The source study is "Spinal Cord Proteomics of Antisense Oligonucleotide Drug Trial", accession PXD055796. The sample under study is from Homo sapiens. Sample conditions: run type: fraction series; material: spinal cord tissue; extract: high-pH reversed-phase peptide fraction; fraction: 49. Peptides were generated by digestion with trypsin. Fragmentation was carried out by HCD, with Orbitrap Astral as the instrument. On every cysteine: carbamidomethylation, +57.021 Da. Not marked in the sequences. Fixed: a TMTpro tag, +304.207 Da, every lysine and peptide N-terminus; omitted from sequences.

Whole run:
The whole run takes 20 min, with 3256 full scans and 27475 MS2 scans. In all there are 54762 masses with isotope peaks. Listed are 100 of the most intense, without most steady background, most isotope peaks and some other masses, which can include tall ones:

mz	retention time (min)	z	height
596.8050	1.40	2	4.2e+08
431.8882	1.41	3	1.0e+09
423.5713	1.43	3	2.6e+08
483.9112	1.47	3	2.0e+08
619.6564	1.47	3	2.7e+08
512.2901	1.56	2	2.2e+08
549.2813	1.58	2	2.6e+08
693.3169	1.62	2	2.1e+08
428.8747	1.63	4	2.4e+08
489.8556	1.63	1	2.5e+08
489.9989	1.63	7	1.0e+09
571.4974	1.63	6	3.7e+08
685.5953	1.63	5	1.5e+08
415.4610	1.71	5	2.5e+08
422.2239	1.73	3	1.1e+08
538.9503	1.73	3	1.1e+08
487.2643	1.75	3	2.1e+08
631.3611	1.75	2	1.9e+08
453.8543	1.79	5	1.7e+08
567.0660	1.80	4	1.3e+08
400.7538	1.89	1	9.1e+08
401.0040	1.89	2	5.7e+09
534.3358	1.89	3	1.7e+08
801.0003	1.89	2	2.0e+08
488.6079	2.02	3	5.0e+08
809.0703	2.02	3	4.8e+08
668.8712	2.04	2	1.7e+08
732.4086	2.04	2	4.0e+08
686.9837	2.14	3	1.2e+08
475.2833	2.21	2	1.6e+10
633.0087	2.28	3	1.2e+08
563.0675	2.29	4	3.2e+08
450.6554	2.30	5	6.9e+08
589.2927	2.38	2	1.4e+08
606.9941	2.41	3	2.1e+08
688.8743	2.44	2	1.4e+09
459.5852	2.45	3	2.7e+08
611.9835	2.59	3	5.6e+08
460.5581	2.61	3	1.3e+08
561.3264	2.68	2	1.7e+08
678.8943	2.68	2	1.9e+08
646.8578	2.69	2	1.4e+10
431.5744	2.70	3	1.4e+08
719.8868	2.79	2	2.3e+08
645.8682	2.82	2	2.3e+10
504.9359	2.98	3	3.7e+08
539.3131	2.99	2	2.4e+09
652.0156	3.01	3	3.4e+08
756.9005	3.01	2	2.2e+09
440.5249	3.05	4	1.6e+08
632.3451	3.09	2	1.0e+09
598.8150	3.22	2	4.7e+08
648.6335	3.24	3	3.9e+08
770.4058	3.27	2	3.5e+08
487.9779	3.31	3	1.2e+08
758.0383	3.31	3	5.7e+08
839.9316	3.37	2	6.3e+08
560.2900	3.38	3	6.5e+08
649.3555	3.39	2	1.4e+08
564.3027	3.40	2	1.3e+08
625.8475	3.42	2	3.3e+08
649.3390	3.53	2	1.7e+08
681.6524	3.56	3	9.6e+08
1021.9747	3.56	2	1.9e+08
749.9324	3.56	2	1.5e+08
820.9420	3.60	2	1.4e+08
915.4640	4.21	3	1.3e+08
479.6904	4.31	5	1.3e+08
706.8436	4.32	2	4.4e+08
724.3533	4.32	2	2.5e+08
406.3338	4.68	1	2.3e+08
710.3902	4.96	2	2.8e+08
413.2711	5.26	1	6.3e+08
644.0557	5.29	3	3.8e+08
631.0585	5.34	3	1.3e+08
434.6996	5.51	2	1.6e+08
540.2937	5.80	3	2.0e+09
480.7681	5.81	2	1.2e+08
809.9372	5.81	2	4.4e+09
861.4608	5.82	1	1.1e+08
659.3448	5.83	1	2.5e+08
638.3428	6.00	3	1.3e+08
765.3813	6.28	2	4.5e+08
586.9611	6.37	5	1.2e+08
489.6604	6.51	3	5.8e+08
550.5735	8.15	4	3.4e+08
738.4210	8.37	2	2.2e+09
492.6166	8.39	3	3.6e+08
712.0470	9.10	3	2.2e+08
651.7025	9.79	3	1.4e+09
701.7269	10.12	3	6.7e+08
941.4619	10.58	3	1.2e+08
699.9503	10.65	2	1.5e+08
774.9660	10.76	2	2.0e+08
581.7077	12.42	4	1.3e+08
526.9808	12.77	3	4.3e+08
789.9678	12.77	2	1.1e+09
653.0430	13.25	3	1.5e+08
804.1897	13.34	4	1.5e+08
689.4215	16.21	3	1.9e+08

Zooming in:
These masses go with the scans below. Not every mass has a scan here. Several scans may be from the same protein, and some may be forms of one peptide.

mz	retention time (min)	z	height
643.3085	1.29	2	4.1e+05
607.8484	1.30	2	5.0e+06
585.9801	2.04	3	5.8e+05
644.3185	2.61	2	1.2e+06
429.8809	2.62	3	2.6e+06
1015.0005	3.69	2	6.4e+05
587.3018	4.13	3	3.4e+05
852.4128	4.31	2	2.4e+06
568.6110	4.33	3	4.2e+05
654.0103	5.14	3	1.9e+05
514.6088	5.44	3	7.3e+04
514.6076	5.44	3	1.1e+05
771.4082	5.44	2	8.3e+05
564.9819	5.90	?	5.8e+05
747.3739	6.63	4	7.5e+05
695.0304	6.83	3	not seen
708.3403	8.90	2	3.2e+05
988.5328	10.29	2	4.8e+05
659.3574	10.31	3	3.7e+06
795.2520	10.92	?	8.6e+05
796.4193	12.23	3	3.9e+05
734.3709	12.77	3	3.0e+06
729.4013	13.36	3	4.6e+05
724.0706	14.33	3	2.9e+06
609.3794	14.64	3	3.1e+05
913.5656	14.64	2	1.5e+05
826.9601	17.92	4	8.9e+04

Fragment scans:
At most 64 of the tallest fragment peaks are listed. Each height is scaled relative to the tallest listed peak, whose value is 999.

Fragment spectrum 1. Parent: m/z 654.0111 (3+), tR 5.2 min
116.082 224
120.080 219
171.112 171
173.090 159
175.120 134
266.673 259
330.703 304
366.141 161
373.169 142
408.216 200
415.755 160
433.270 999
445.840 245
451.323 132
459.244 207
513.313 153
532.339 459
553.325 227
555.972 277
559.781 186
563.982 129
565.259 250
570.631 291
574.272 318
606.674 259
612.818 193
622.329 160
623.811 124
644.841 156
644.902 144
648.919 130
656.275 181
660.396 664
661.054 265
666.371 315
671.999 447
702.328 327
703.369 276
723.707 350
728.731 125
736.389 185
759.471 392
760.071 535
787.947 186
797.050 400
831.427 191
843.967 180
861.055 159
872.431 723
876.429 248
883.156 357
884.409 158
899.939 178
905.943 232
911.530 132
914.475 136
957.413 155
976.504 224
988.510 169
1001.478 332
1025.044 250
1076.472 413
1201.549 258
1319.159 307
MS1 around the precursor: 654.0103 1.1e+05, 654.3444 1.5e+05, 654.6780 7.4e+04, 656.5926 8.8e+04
Ion assignments: y1 +R = 175.120, y3 +FH = 459.244, y4 +D = 574.272, y5 +Q = 702.328, y6 2+ +L = 408.216, y7 +G = 872.431, y8 +E = 1001.478, y10 +AE = 1201.549, b1 +Q = 433.270, b2 +V = 532.339, b3 +Q = 660.396, b4 +V = 759.471, immonium F = 120.080
Potential peptides:
- QVQVAEEGLQDFHR, 99%

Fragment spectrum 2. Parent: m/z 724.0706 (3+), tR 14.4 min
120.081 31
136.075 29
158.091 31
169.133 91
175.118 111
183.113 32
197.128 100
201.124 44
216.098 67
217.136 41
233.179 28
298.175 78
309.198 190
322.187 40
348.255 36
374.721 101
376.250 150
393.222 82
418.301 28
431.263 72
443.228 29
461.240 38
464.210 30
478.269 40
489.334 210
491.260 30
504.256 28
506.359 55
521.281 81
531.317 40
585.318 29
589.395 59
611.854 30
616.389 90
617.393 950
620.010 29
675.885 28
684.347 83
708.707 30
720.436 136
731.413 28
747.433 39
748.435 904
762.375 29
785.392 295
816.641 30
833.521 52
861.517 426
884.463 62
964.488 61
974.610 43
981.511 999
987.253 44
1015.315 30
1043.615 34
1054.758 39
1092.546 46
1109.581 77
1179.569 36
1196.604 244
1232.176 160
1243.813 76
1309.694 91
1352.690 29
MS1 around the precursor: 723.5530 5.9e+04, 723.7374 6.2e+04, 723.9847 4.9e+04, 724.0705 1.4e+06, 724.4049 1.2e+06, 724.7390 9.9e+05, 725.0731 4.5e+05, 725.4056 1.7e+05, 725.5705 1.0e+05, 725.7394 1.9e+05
Ion assignments: y1 +R = 175.118, y2 +F = 322.187, y3 +A = 393.222, y4 +Q = 521.281, y5 +Y = 684.347, y6 +T = 785.392, y7 +V = 884.463, y8 +P = 981.511, y8 2+ = 491.260, y9 +Q = 1109.581, y10 +S = 1196.604, y11 +L = 1309.694, b1 +A = 376.250, b2 +L = 489.334, b3 +Q = 617.393, b4 +M = 748.435, b5 +L = 861.517, b6 +L = 974.610, y1-NH3 = 158.091, y4-NH3 = 504.256, y8-NH3 = 964.488, y9-NH3 = 1092.546, y10-NH3 = 1179.569, b4-NH3 = 731.413, b7-H2O = 1043.615, a1 = 348.255, a3 = 589.395, a4 = 720.436, a5 = 833.521, int(PV-CO) = 169.133, int(LS-H2O) = 183.113, int(PV) = 197.128, int(LS) = 201.124, int(SQ) = 216.098, int(PVT) = 298.175, int(PVTY) = 461.240, int(TYQA) = 464.210, immonium F = 120.081, immonium Y = 136.075
Potential peptides:
- ALQMLLSQPVTYQAFR, 99%

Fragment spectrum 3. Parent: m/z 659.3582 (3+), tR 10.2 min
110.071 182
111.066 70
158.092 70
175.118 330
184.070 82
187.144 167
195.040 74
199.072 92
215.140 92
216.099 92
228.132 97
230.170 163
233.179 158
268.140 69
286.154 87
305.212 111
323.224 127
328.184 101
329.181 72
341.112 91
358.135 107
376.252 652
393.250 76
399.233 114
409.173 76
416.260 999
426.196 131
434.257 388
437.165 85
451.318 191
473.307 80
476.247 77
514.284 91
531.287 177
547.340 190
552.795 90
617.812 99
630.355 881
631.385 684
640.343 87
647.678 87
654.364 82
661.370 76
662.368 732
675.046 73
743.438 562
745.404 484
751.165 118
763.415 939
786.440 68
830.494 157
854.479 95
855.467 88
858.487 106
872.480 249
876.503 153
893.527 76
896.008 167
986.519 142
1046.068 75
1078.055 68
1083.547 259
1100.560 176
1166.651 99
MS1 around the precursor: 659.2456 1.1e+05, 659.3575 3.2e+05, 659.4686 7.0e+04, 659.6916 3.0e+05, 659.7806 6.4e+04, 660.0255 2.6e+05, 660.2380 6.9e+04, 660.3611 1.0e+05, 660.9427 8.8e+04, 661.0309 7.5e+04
Ion assignments: y1 +R = 175.118, y3 +LQ = 416.260, y4 +D = 531.287, y5 +V = 630.355, y6 +I = 743.438, y7 +E = 872.480, y8 +N = 986.519, y9 +N = 1100.560, b1 +E = 434.257, b2 +L = 547.340, b3 +D = 662.368, b4 +T = 763.415, b5 +L = 876.503, y1-NH3 = 158.092, y2-NH3 = 286.154, y3-NH3 = 399.233, y7-H2O = 854.479, y9-NH3 = 1083.547, b4-H2O = 745.404, b5-H2O = 858.487, int(TL-CO) = 187.144, int(TL) = 215.140, int(LN) = 228.132, int(IVD) = 328.184, int(TLN) = 329.181, int(NNE) = 358.135, whole tag = 305.212
Potential peptides:
- ELDTLNNEIVDLQR, 99%

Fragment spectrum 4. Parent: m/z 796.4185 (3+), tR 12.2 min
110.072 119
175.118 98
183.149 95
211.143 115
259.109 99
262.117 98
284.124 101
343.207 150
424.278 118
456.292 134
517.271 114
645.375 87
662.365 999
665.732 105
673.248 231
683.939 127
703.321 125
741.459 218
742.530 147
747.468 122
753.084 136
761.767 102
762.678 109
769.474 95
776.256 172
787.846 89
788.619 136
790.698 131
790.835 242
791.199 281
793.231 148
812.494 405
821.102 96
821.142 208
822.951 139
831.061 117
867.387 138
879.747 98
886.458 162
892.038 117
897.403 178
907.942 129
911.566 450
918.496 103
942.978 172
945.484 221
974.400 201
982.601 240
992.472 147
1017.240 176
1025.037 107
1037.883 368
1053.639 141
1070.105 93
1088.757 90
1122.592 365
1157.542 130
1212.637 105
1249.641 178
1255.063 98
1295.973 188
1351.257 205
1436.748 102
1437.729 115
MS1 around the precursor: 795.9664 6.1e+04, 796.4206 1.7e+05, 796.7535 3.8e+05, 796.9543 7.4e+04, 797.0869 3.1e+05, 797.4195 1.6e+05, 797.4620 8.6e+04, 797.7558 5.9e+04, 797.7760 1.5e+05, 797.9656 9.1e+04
Ion assignments: y1 +R = 175.118, y3 +PA = 343.207, y4 +L = 456.292, y7 +SVV = 741.459, y8 +A = 812.494, y9 +V = 911.566, y10 +A = 982.601, y11 +A = 1053.639, b3 +EEV = 662.365, b6 +PEG = 945.484, int(PEG) = 284.124, int(PEGMEE) = 673.248
Potential peptides:
- EEVPEGMEEAAVASVVLPAR, 99%

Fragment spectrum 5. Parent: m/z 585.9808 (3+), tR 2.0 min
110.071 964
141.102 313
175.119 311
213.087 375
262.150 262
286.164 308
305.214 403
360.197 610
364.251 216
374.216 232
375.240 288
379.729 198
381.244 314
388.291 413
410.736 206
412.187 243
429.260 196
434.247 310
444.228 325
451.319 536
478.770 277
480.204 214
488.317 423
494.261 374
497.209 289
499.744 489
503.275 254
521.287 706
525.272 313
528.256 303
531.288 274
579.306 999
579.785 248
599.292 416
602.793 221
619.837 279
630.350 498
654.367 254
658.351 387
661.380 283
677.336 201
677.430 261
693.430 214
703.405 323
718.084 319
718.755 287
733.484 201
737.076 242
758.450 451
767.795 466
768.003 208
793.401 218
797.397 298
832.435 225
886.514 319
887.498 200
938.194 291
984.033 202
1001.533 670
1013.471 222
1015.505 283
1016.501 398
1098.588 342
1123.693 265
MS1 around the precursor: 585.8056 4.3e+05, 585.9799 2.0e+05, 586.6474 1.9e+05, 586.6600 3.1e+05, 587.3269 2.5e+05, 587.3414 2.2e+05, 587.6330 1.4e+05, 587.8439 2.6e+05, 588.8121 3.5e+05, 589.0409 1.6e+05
Ion assignments: y1 +R = 175.119, y2 +S = 262.150, y4 +IL = 488.317, y7 +AQA = 758.450, y7 2+ = 379.729, y8 +Q = 886.514, y9 +D = 1001.533, y10 +P = 1098.588, b2 +SE = 521.287, b3 +H = 658.351, b6 2+ +PDQ = 499.744, b8 2+ +AQ = 599.292, b2-H2O = 503.275, a1 = 364.251, a3 = 630.350, immonium H = 110.071, whole tag = 305.214
Potential peptides:
- SEHPDQAQAILSR, 99%

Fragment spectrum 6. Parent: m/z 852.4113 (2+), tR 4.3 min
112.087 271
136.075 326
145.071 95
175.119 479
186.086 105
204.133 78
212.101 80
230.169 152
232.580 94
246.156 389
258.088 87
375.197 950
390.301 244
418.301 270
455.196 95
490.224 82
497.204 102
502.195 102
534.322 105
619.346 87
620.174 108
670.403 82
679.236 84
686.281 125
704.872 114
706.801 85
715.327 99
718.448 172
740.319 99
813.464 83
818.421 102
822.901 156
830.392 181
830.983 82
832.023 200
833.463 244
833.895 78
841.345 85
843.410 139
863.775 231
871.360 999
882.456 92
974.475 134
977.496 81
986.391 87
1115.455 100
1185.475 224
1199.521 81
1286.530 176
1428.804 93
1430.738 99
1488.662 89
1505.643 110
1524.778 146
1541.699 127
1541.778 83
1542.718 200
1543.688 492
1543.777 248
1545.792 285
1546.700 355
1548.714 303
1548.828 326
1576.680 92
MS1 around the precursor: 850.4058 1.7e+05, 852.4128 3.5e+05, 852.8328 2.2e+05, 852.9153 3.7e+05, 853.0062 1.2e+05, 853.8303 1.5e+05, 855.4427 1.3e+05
Ion assignments: y1 +R = 175.119, y2 +A = 246.156, y3 +E = 375.197, y4 +D = 490.224, y6 +SY = 740.319, y7 +M = 871.360, y8 +D = 986.391, y10 +AQ = 1185.475, y11 +T = 1286.530, b1 +L = 418.301, b4 +TAQ = 718.448, b5 +D = 833.463, a1 = 390.301, prec-H2O 2+ = 843.410, immonium R-NH3 = 112.087, immonium Y = 136.075
Potential peptides:
- LTAQDMSYDEAR, 99%

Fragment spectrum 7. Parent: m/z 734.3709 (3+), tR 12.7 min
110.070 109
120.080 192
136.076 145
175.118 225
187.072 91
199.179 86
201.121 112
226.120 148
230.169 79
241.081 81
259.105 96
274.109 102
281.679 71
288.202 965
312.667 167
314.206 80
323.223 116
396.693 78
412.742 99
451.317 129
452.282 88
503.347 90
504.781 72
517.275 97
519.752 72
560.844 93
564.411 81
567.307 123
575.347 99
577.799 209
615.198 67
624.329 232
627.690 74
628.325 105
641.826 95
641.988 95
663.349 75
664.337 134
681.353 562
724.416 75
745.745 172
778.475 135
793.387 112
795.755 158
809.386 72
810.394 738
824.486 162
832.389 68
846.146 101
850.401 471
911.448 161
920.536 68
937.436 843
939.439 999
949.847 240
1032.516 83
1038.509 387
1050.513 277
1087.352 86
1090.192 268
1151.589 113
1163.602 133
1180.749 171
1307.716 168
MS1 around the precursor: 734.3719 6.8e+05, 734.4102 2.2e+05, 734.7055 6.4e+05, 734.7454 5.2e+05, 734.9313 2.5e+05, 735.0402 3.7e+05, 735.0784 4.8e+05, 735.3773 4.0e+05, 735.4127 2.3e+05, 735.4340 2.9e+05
Ion assignments: y1 +R = 175.118, y2 +L = 288.202, y4 +ND = 517.275, y5 +F = 664.337, y6 +E = 793.387, y7 +G = 850.401, y8 +S = 937.436, y9 +I = 1050.513, y10 +L = 1163.602, b1 +F = 452.282, b2 +D = 567.307, b3 +G = 624.329, b4 +G = 681.353, b5 +E = 810.394, b6 +E = 939.439, b7 +V = 1038.509, b8 +L = 1151.589, y7-H2O = 832.389, y9-H2O = 1032.516, y15-NH3 2+ = 809.386, b4-H2O = 663.349, int(GE) = 187.072, int(IS) = 201.121, int(LIS) = 314.206, immonium F = 120.080
Potential peptides:
- FDGGEEVLISGEFNDLR, 99%

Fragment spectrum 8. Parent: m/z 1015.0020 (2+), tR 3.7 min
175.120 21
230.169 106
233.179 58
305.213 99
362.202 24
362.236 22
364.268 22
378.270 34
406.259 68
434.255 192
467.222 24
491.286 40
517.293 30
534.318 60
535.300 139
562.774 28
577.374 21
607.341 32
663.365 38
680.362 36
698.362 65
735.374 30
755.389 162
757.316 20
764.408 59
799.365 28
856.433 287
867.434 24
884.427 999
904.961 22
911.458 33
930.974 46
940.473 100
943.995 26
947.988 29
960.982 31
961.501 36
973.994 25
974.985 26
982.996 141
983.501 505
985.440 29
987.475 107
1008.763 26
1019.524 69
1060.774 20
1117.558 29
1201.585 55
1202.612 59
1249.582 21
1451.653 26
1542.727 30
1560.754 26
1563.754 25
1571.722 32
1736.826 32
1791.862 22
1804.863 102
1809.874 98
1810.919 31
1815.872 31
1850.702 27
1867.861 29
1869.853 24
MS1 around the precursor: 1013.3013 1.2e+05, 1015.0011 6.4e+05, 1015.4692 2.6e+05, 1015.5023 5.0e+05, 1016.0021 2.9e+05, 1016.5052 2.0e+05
Ion assignments: y1 +R = 175.120, y6 = 735.374, b1 +T = 406.259, b2 +Q = 534.318, b3 +E = 663.365, b4 +T = 764.408, b7 +PSA = 1019.524, y11-CH4SO = 1201.585, b2-NH3 = 517.293, b12-CH4SO = 1563.754, a1 = 378.270, prec-CH4SO 2+ = 982.996, whole tag = 305.213
Potential peptides:
- TQETPSAQM(+15.99)EGFLNR, 90%

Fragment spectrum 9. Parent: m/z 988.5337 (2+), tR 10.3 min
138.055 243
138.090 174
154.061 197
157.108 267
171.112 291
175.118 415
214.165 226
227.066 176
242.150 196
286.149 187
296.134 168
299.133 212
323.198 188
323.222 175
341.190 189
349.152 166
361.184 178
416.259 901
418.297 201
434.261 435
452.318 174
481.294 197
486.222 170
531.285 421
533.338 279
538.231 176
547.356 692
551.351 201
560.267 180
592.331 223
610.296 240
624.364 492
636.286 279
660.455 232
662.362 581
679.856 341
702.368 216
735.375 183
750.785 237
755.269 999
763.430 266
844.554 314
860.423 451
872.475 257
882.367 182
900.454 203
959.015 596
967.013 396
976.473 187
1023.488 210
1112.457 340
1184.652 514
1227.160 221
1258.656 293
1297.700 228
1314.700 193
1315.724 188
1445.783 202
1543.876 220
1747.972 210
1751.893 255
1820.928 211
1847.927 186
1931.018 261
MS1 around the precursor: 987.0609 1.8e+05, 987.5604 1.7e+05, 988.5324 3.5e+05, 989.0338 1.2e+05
Same neutral mass as scan 3, in a different charge state and at about the same time. Shared peaks include that scan's b1, b3, b4, y1, y3, y4 and y7.
Ion assignments: y1 +R = 175.118, y3 +LQ = 416.259, y4 +D = 531.285, y7 +EIV = 872.475, y11 = 1314.700, b1 +E = 434.261, b3 +LD = 662.362, b4 +T = 763.430, b10 = 1445.783, y1-H2O = 157.108, y2-NH3 = 286.149, y11-NH3 = 1297.700
Potential peptides:
- ELDTLNNEIVDLQR, 99%

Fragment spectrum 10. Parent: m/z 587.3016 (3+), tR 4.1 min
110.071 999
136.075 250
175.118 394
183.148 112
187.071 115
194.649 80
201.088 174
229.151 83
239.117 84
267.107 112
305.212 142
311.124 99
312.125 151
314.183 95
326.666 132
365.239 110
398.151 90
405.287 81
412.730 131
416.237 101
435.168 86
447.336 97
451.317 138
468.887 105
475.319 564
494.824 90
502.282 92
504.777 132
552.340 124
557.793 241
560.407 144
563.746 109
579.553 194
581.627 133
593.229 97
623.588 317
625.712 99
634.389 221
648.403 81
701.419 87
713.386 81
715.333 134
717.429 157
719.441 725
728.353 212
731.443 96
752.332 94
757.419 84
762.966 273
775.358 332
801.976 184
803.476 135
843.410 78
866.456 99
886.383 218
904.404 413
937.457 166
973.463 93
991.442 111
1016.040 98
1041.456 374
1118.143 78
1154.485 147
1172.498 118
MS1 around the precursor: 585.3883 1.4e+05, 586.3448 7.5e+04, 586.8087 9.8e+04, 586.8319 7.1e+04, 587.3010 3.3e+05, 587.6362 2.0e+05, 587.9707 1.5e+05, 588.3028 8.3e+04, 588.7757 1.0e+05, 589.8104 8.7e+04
Ion assignments: y1 +R = 175.118, y6 = 775.358, y7 +E = 904.404, y8 +H = 1041.456, y9 +M = 1172.498, b2 +GL = 475.319, b4 +IM = 719.441, b7 2+ +HEE = 557.793, y7-H2O = 886.383, y9-H2O = 1154.485, a3 = 560.407, prec-NH3 3+ = 581.627, int(HE) = 267.107, int(MHE) = 398.151, immonium H = 110.071, whole tag = 305.212
Potential peptides:
- GLIMHEEENLDR, 99%

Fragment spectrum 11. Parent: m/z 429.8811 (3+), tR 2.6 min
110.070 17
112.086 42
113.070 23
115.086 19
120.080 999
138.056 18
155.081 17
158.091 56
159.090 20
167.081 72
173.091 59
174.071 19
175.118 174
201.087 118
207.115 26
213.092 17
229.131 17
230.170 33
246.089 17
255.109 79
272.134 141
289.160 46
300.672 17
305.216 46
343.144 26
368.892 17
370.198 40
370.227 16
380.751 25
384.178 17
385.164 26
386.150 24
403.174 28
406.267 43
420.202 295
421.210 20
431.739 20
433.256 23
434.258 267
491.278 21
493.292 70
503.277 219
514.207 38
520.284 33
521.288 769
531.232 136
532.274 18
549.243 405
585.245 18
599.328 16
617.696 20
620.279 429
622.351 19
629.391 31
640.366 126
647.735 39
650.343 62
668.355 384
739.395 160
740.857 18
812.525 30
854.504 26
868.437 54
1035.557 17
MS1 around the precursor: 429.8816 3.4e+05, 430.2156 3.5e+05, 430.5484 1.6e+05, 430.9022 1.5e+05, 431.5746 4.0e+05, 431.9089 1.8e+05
Ion assignments: y1 +R = 175.118, y2 +N = 289.160, y3 +M = 420.202, y4 +E = 549.243, y5 +A = 620.279, y6 2+ +F = 384.178, b1 +E = 434.258, b2 +S = 521.288, b3 +F = 668.355, b4 +A = 739.395, b5 +E = 868.437, y1-NH3 = 158.091, y2-NH3 = 272.134, y3-NH3 = 403.174, y4-H2O = 531.232, b2-H2O = 503.277, b3-H2O = 650.343, a1 = 406.267, a2 = 493.292, a3 = 640.366, int(AE-CO) = 173.091, int(AE) = 201.087, int(MN) = 246.089, immonium R-NH3 = 112.086, immonium F = 120.080, whole tag = 305.216
Potential peptides:
- ESFAEMNR, 99%

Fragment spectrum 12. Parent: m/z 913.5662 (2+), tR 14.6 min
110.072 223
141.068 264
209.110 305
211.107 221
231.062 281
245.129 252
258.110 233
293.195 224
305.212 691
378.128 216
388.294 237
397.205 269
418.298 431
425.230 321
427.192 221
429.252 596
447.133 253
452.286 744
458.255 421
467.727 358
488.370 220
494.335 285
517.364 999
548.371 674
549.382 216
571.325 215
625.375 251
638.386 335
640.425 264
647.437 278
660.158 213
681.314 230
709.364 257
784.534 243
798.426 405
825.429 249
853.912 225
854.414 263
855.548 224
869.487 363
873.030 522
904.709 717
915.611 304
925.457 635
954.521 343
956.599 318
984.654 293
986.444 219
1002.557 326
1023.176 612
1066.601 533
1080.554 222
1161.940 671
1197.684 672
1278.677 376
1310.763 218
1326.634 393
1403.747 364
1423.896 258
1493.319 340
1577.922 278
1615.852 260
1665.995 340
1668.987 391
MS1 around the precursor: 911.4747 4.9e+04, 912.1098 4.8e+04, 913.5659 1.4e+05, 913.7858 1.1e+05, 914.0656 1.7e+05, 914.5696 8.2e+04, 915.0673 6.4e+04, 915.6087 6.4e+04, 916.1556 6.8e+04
Ion assignments: y2 +PK = 548.371, y3 +V = 647.437, b1 +F = 452.286, b3 +VS = 638.386, b7 = 1066.601, whole tag = 305.212
Potential peptides:
- FVSISDLLVPK, 90%

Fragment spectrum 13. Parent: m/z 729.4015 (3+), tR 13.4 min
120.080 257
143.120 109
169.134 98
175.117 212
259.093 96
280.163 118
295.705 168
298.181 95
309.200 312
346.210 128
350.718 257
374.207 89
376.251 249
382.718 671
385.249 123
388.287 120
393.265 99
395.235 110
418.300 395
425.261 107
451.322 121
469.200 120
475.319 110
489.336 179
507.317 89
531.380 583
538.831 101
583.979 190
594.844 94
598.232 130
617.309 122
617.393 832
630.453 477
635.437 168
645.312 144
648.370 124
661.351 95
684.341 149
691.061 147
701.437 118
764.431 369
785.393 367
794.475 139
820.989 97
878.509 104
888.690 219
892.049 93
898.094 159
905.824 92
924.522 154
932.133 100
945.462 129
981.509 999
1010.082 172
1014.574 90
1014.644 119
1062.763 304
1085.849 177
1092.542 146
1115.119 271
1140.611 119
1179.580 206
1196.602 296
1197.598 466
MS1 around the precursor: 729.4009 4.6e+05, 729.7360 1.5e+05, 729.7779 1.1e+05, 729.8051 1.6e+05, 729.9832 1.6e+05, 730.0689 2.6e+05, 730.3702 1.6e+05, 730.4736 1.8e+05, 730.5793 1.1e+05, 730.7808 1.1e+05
Against scan 2, this peptide measures about 15.99 Da heavier. Shared peaks include scan 2's b1, b2, b3, y1, y5, y6, y8 and y10. Shifted by that mass: that scan's b4 to 764.431.
Ion assignments: y1 +R = 175.117, y5 = 684.341, y6 +T = 785.393, y8 +PV = 981.509, y10 +SQ = 1196.602, b1 +A = 376.251, b2 +L = 489.336, b3 +Q = 617.393, b4 +M(+15.99) = 764.431, y9-NH3 = 1092.542, y10-NH3 = 1179.580, int(M(+15.99)LL) = 374.207, immonium F = 120.080
Potential peptides:
- ALQM(+15.99)LLSQPVTYQAFR, 99%

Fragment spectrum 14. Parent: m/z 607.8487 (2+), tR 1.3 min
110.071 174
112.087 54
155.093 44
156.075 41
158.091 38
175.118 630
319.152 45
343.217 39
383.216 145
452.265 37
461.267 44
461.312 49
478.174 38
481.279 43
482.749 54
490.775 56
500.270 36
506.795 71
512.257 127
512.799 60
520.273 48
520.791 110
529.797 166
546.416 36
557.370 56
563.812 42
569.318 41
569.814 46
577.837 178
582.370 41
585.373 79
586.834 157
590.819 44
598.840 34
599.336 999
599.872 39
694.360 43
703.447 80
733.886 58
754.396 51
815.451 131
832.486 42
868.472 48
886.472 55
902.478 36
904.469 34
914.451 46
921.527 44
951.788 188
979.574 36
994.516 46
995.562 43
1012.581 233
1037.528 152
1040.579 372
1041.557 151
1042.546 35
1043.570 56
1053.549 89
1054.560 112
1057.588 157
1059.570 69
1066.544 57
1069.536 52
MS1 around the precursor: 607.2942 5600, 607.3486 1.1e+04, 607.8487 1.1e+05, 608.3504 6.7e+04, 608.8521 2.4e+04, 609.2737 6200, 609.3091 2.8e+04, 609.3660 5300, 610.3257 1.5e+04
Ion assignments: y1 +R = 175.118, y3 +AH = 383.216, y4 +E = 512.257, y6 +LE = 754.396, b1 +R = 461.312, b3 +LE = 703.447, b4 +E = 832.486, b5 2+ +A = 452.265, b6 +H = 1040.579, b6 2+ = 520.791, y1-NH3 = 158.091, b2-NH3 = 557.370, b4-NH3 = 815.451, a6 = 1012.581, prec-H2O 2+ = 598.840, prec-NH3 2+ = 599.336, immonium H = 110.071, immonium R-NH3 = 112.087
Potential peptides:
- RLEEAHR, 75%

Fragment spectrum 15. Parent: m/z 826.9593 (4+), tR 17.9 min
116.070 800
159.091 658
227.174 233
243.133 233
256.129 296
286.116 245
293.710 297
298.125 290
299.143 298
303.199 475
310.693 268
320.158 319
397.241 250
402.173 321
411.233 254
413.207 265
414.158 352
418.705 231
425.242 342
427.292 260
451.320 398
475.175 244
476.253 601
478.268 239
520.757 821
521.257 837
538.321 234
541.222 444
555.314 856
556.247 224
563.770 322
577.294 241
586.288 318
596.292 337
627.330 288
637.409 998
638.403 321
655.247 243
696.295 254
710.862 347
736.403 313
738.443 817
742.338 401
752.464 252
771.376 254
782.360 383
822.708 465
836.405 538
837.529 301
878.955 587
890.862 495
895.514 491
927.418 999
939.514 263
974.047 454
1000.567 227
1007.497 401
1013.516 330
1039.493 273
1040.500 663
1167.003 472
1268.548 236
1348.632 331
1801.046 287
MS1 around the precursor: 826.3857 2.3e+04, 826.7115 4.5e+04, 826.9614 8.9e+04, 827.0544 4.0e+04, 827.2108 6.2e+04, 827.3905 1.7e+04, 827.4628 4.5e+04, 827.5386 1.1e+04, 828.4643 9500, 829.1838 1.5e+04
Ion assignments: y1 +K = 451.320, y2 +W = 637.409, y3 +T = 738.443, y4 +V = 837.529, y5 +Y = 1000.567, b2 +YS = 555.314, b5 +PDC = 927.418, b6 +I = 1040.500, y2-NH3 2+ = 310.693, int(PVDI) = 425.242, int(PVDIL) = 538.321, immonium W = 159.091
Potential peptides:
- YSPDCIIIVVSNPVDILTYVTWK via the M+1 peak, 90%

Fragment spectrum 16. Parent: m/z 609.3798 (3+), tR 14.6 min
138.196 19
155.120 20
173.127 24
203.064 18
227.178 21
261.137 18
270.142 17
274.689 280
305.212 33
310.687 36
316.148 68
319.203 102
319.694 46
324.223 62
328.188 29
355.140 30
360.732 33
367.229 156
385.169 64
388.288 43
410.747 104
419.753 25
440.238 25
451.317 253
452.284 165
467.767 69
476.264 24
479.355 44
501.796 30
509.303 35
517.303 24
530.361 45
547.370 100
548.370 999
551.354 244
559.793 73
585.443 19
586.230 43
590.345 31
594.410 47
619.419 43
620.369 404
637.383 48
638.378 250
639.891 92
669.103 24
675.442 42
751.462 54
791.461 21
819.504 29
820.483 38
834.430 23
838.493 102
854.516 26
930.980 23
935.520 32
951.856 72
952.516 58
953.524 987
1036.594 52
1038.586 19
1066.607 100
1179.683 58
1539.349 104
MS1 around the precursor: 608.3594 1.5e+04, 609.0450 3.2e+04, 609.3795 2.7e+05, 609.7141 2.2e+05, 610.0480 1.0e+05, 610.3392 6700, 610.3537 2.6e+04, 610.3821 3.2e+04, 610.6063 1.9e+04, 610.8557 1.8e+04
Same neutral mass as scan 12, in a different charge state and at about the same time. The peaks in common include that scan's b1, b3, b7 and y2.
Ion assignments: y1 +K = 451.317, y2 +P = 548.370, y2 2+ = 274.689, y3 2+ +V = 324.223, b1 +F = 452.284, b2 +V = 551.354, b3 +S = 638.378, b4 +I = 751.462, b5 +S = 838.493, b6 +D = 953.524, b7 +L = 1066.607, b8 +L = 1179.683, y2-H2O = 530.361, b3-H2O = 620.369, b5-H2O = 820.483, b6-H2O = 935.520, int(SD) = 203.064, int(ISD) = 316.148, whole tag = 305.212
Potential peptides:
- FVSISDLLVPK, 99%

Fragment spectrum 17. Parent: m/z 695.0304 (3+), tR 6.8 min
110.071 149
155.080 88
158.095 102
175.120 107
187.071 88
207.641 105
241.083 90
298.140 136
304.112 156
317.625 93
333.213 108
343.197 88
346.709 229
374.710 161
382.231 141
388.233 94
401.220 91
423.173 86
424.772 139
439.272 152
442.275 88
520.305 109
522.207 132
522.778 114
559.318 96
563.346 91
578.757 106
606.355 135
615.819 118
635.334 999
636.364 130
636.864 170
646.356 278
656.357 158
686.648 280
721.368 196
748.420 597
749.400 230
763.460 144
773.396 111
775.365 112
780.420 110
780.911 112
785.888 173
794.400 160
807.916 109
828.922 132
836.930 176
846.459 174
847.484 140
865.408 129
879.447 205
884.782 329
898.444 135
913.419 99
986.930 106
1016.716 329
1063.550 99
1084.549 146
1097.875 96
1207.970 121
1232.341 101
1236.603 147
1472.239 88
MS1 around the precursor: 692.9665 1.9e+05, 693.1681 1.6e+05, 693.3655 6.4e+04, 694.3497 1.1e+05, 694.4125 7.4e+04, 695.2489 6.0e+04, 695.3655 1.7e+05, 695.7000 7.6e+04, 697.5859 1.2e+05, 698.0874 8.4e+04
Ion assignments: y1 +R = 175.120, y5 = 559.318, y6 +S = 646.356, y8 +SL = 846.459, y12 = 1236.603, b2 +SQ = 520.305, b3 +N(+0.98) = 635.334, b4 +I = 748.420, b5 +V = 847.484, b7 +TD = 1063.550, y1-NH3 = 158.095, y15-H2O 2+ = 773.396, int(TDS) = 304.112
Potential peptides:
- SQN(+0.98)IVTDSSSLSAEAIR, 98%

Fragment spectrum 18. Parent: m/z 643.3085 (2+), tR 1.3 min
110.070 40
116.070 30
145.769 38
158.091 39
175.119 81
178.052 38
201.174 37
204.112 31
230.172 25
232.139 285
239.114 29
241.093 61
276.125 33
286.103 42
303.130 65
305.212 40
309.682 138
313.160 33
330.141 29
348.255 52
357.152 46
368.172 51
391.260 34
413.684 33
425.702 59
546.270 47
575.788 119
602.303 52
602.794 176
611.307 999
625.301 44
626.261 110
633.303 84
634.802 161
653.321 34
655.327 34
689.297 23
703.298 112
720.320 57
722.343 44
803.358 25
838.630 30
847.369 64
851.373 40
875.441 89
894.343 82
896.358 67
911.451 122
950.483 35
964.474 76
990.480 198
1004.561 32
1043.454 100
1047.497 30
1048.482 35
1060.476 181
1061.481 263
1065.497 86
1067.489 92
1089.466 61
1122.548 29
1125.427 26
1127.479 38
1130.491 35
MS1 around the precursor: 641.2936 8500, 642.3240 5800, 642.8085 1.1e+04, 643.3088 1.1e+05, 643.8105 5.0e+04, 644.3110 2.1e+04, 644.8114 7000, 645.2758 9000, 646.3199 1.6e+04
Ion assignments: y1 +R = 175.119, y2 +G = 232.139, y6 = 546.270, y7 +S = 633.303, y8 +S = 720.320, b3 +NM(+15.99)S = 653.321, y1-NH3 = 158.091, y3-NH3 = 330.141, y8-NH3 = 703.298, y9-CH4SO = 803.358, b4-H2O = 722.343, b6-NH3 = 851.373, b8-CH4SO = 990.480, b9-CH4SO = 1047.497, a1 = 391.260, prec-CH4SO 2+ = 611.307, prec-NH3 2+ = 634.802, whole tag = 305.212
Potential peptides:
- NM(+15.99)SSAGADGR, 75%

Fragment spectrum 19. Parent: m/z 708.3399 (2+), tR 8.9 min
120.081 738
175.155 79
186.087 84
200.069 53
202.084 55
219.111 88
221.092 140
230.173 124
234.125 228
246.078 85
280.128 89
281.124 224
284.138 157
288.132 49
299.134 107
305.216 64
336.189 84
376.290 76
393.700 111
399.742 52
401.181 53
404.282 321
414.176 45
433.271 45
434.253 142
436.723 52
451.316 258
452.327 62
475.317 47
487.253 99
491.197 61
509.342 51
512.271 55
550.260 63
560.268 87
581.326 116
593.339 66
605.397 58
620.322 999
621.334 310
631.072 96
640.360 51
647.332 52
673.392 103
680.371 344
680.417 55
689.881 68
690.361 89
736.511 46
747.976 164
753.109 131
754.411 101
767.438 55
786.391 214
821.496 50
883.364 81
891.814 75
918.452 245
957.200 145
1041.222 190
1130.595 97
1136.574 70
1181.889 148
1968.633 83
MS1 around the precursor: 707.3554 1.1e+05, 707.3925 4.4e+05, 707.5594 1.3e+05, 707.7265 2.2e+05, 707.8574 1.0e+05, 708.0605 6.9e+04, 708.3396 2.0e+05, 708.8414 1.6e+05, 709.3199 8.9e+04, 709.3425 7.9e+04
Ion assignments: y2 +NF = 280.128, b1 +E = 434.253, b3 +AD = 620.322, b6 +PSN = 918.452, b8 +FA = 1136.574, b5-H2O = 786.391, int(PSN-H2O) = 281.124, int(PSN) = 299.134, immonium F = 120.081, whole tag = 305.216
Potential peptides:
- EADPSNFANF, 35%

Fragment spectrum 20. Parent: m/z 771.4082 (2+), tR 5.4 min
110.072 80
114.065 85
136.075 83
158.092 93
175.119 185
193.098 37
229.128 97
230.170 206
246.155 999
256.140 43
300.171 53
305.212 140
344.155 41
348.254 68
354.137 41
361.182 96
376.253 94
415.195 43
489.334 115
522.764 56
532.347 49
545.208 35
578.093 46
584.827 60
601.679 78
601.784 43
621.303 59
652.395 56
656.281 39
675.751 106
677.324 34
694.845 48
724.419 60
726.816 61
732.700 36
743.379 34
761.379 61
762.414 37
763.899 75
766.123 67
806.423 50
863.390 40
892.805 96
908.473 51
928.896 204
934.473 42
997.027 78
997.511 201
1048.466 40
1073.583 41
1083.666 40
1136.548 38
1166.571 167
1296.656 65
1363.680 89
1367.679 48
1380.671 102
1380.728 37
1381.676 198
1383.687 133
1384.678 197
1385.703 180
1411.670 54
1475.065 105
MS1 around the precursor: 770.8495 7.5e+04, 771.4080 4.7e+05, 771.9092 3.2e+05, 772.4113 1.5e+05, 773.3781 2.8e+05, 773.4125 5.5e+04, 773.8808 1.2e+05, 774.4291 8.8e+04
Ion assignments: y1 +R = 175.119, y2 +A = 246.155, y3 +D = 361.182, y7 = 761.379, y10 +LYE = 1166.571, b1 +A = 376.253, b2 +L = 489.334, b3 +Y = 652.395, b6 +ESE = 997.511, b9 +LAD = 1296.656, b10 +A = 1367.679, y1-NH3 = 158.092, y2-NH3 = 229.128, y3-NH3 = 344.155, y4-NH3 = 415.195, y7-H2O = 743.379, a1 = 348.254, prec-H2O 2+ = 762.414, immonium Y = 136.075, whole tag = 305.212
Potential peptides:
- ALYESELADAR, 99%

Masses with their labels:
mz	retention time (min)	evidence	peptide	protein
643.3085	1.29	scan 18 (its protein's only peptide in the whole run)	NM(+15.99)SSAGADGR (uncertain)	PKP2, if the peptide is right (rests on one peptide)
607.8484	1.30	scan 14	RLEEAHR (uncertain)	SPTBN1, if the peptide is right
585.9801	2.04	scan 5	SEHPDQAQAILSR	SPTBN1
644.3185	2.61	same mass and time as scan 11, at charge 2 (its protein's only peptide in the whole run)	ESFAEMNR	COX4I1 (rests on one peptide)
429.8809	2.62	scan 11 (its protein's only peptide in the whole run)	ESFAEMNR	COX4I1 (rests on one peptide)
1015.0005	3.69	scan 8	TQETPSAQM(+15.99)EGFLNR	SPTBN1
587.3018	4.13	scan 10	GLIMHEEENLDR	SYNE2
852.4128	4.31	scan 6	LTAQDMSYDEAR	SPTBN1
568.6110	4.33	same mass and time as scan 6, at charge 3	LTAQDMSYDEAR	SPTBN1
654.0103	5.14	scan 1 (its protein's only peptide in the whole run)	QVQVAEEGLQDFHR	NECAB3 (rests on one peptide)
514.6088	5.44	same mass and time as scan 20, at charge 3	ALYESELADAR	LMNB2
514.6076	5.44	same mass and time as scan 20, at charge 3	ALYESELADAR	LMNB2
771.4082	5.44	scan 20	ALYESELADAR	LMNB2
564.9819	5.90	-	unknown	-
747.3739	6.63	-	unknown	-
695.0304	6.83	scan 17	SQN(+0.98)IVTDSSSLSAEAIR	SPTBN1
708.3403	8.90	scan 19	EADPSNFANF (only a guess)	EPS15, if the peptide is right
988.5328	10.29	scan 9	ELDTLNNEIVDLQR	EPS15
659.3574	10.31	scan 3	ELDTLNNEIVDLQR	EPS15
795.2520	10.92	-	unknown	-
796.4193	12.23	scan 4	EEVPEGMEEAAVASVVLPAR	BCL2L13
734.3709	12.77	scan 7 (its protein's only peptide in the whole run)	FDGGEEVLISGEFNDLR	DECR1 (rests on one peptide)
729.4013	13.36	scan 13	ALQM(+15.99)LLSQPVTYQAFR	BCL2L13
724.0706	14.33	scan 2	ALQMLLSQPVTYQAFR	BCL2L13
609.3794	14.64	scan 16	FVSISDLLVPK	GDI2
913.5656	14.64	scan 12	FVSISDLLVPK	GDI2
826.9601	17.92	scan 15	YSPDCIIIVVSNPVDILTYVTWK via the M+1 peak	LDHB

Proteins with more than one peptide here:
- Scans 2, 4 and 13: 2 peptides of Bcl-2-like protein 13 (BCL2L13, Q9BXK5). These scans cover residues 122-137 and 313-332 of its 485 residues.
- Scans 5, 6, 8 and 17: 4 peptides of Spectrin beta chain, non-erythrocytic 1 (SPTBN1, Q01082). These scans cover residues 1024-1036, 1296-1307, 1548-1564 and 2192-2206 of its 2364 residues. Scan 14 may belong here too.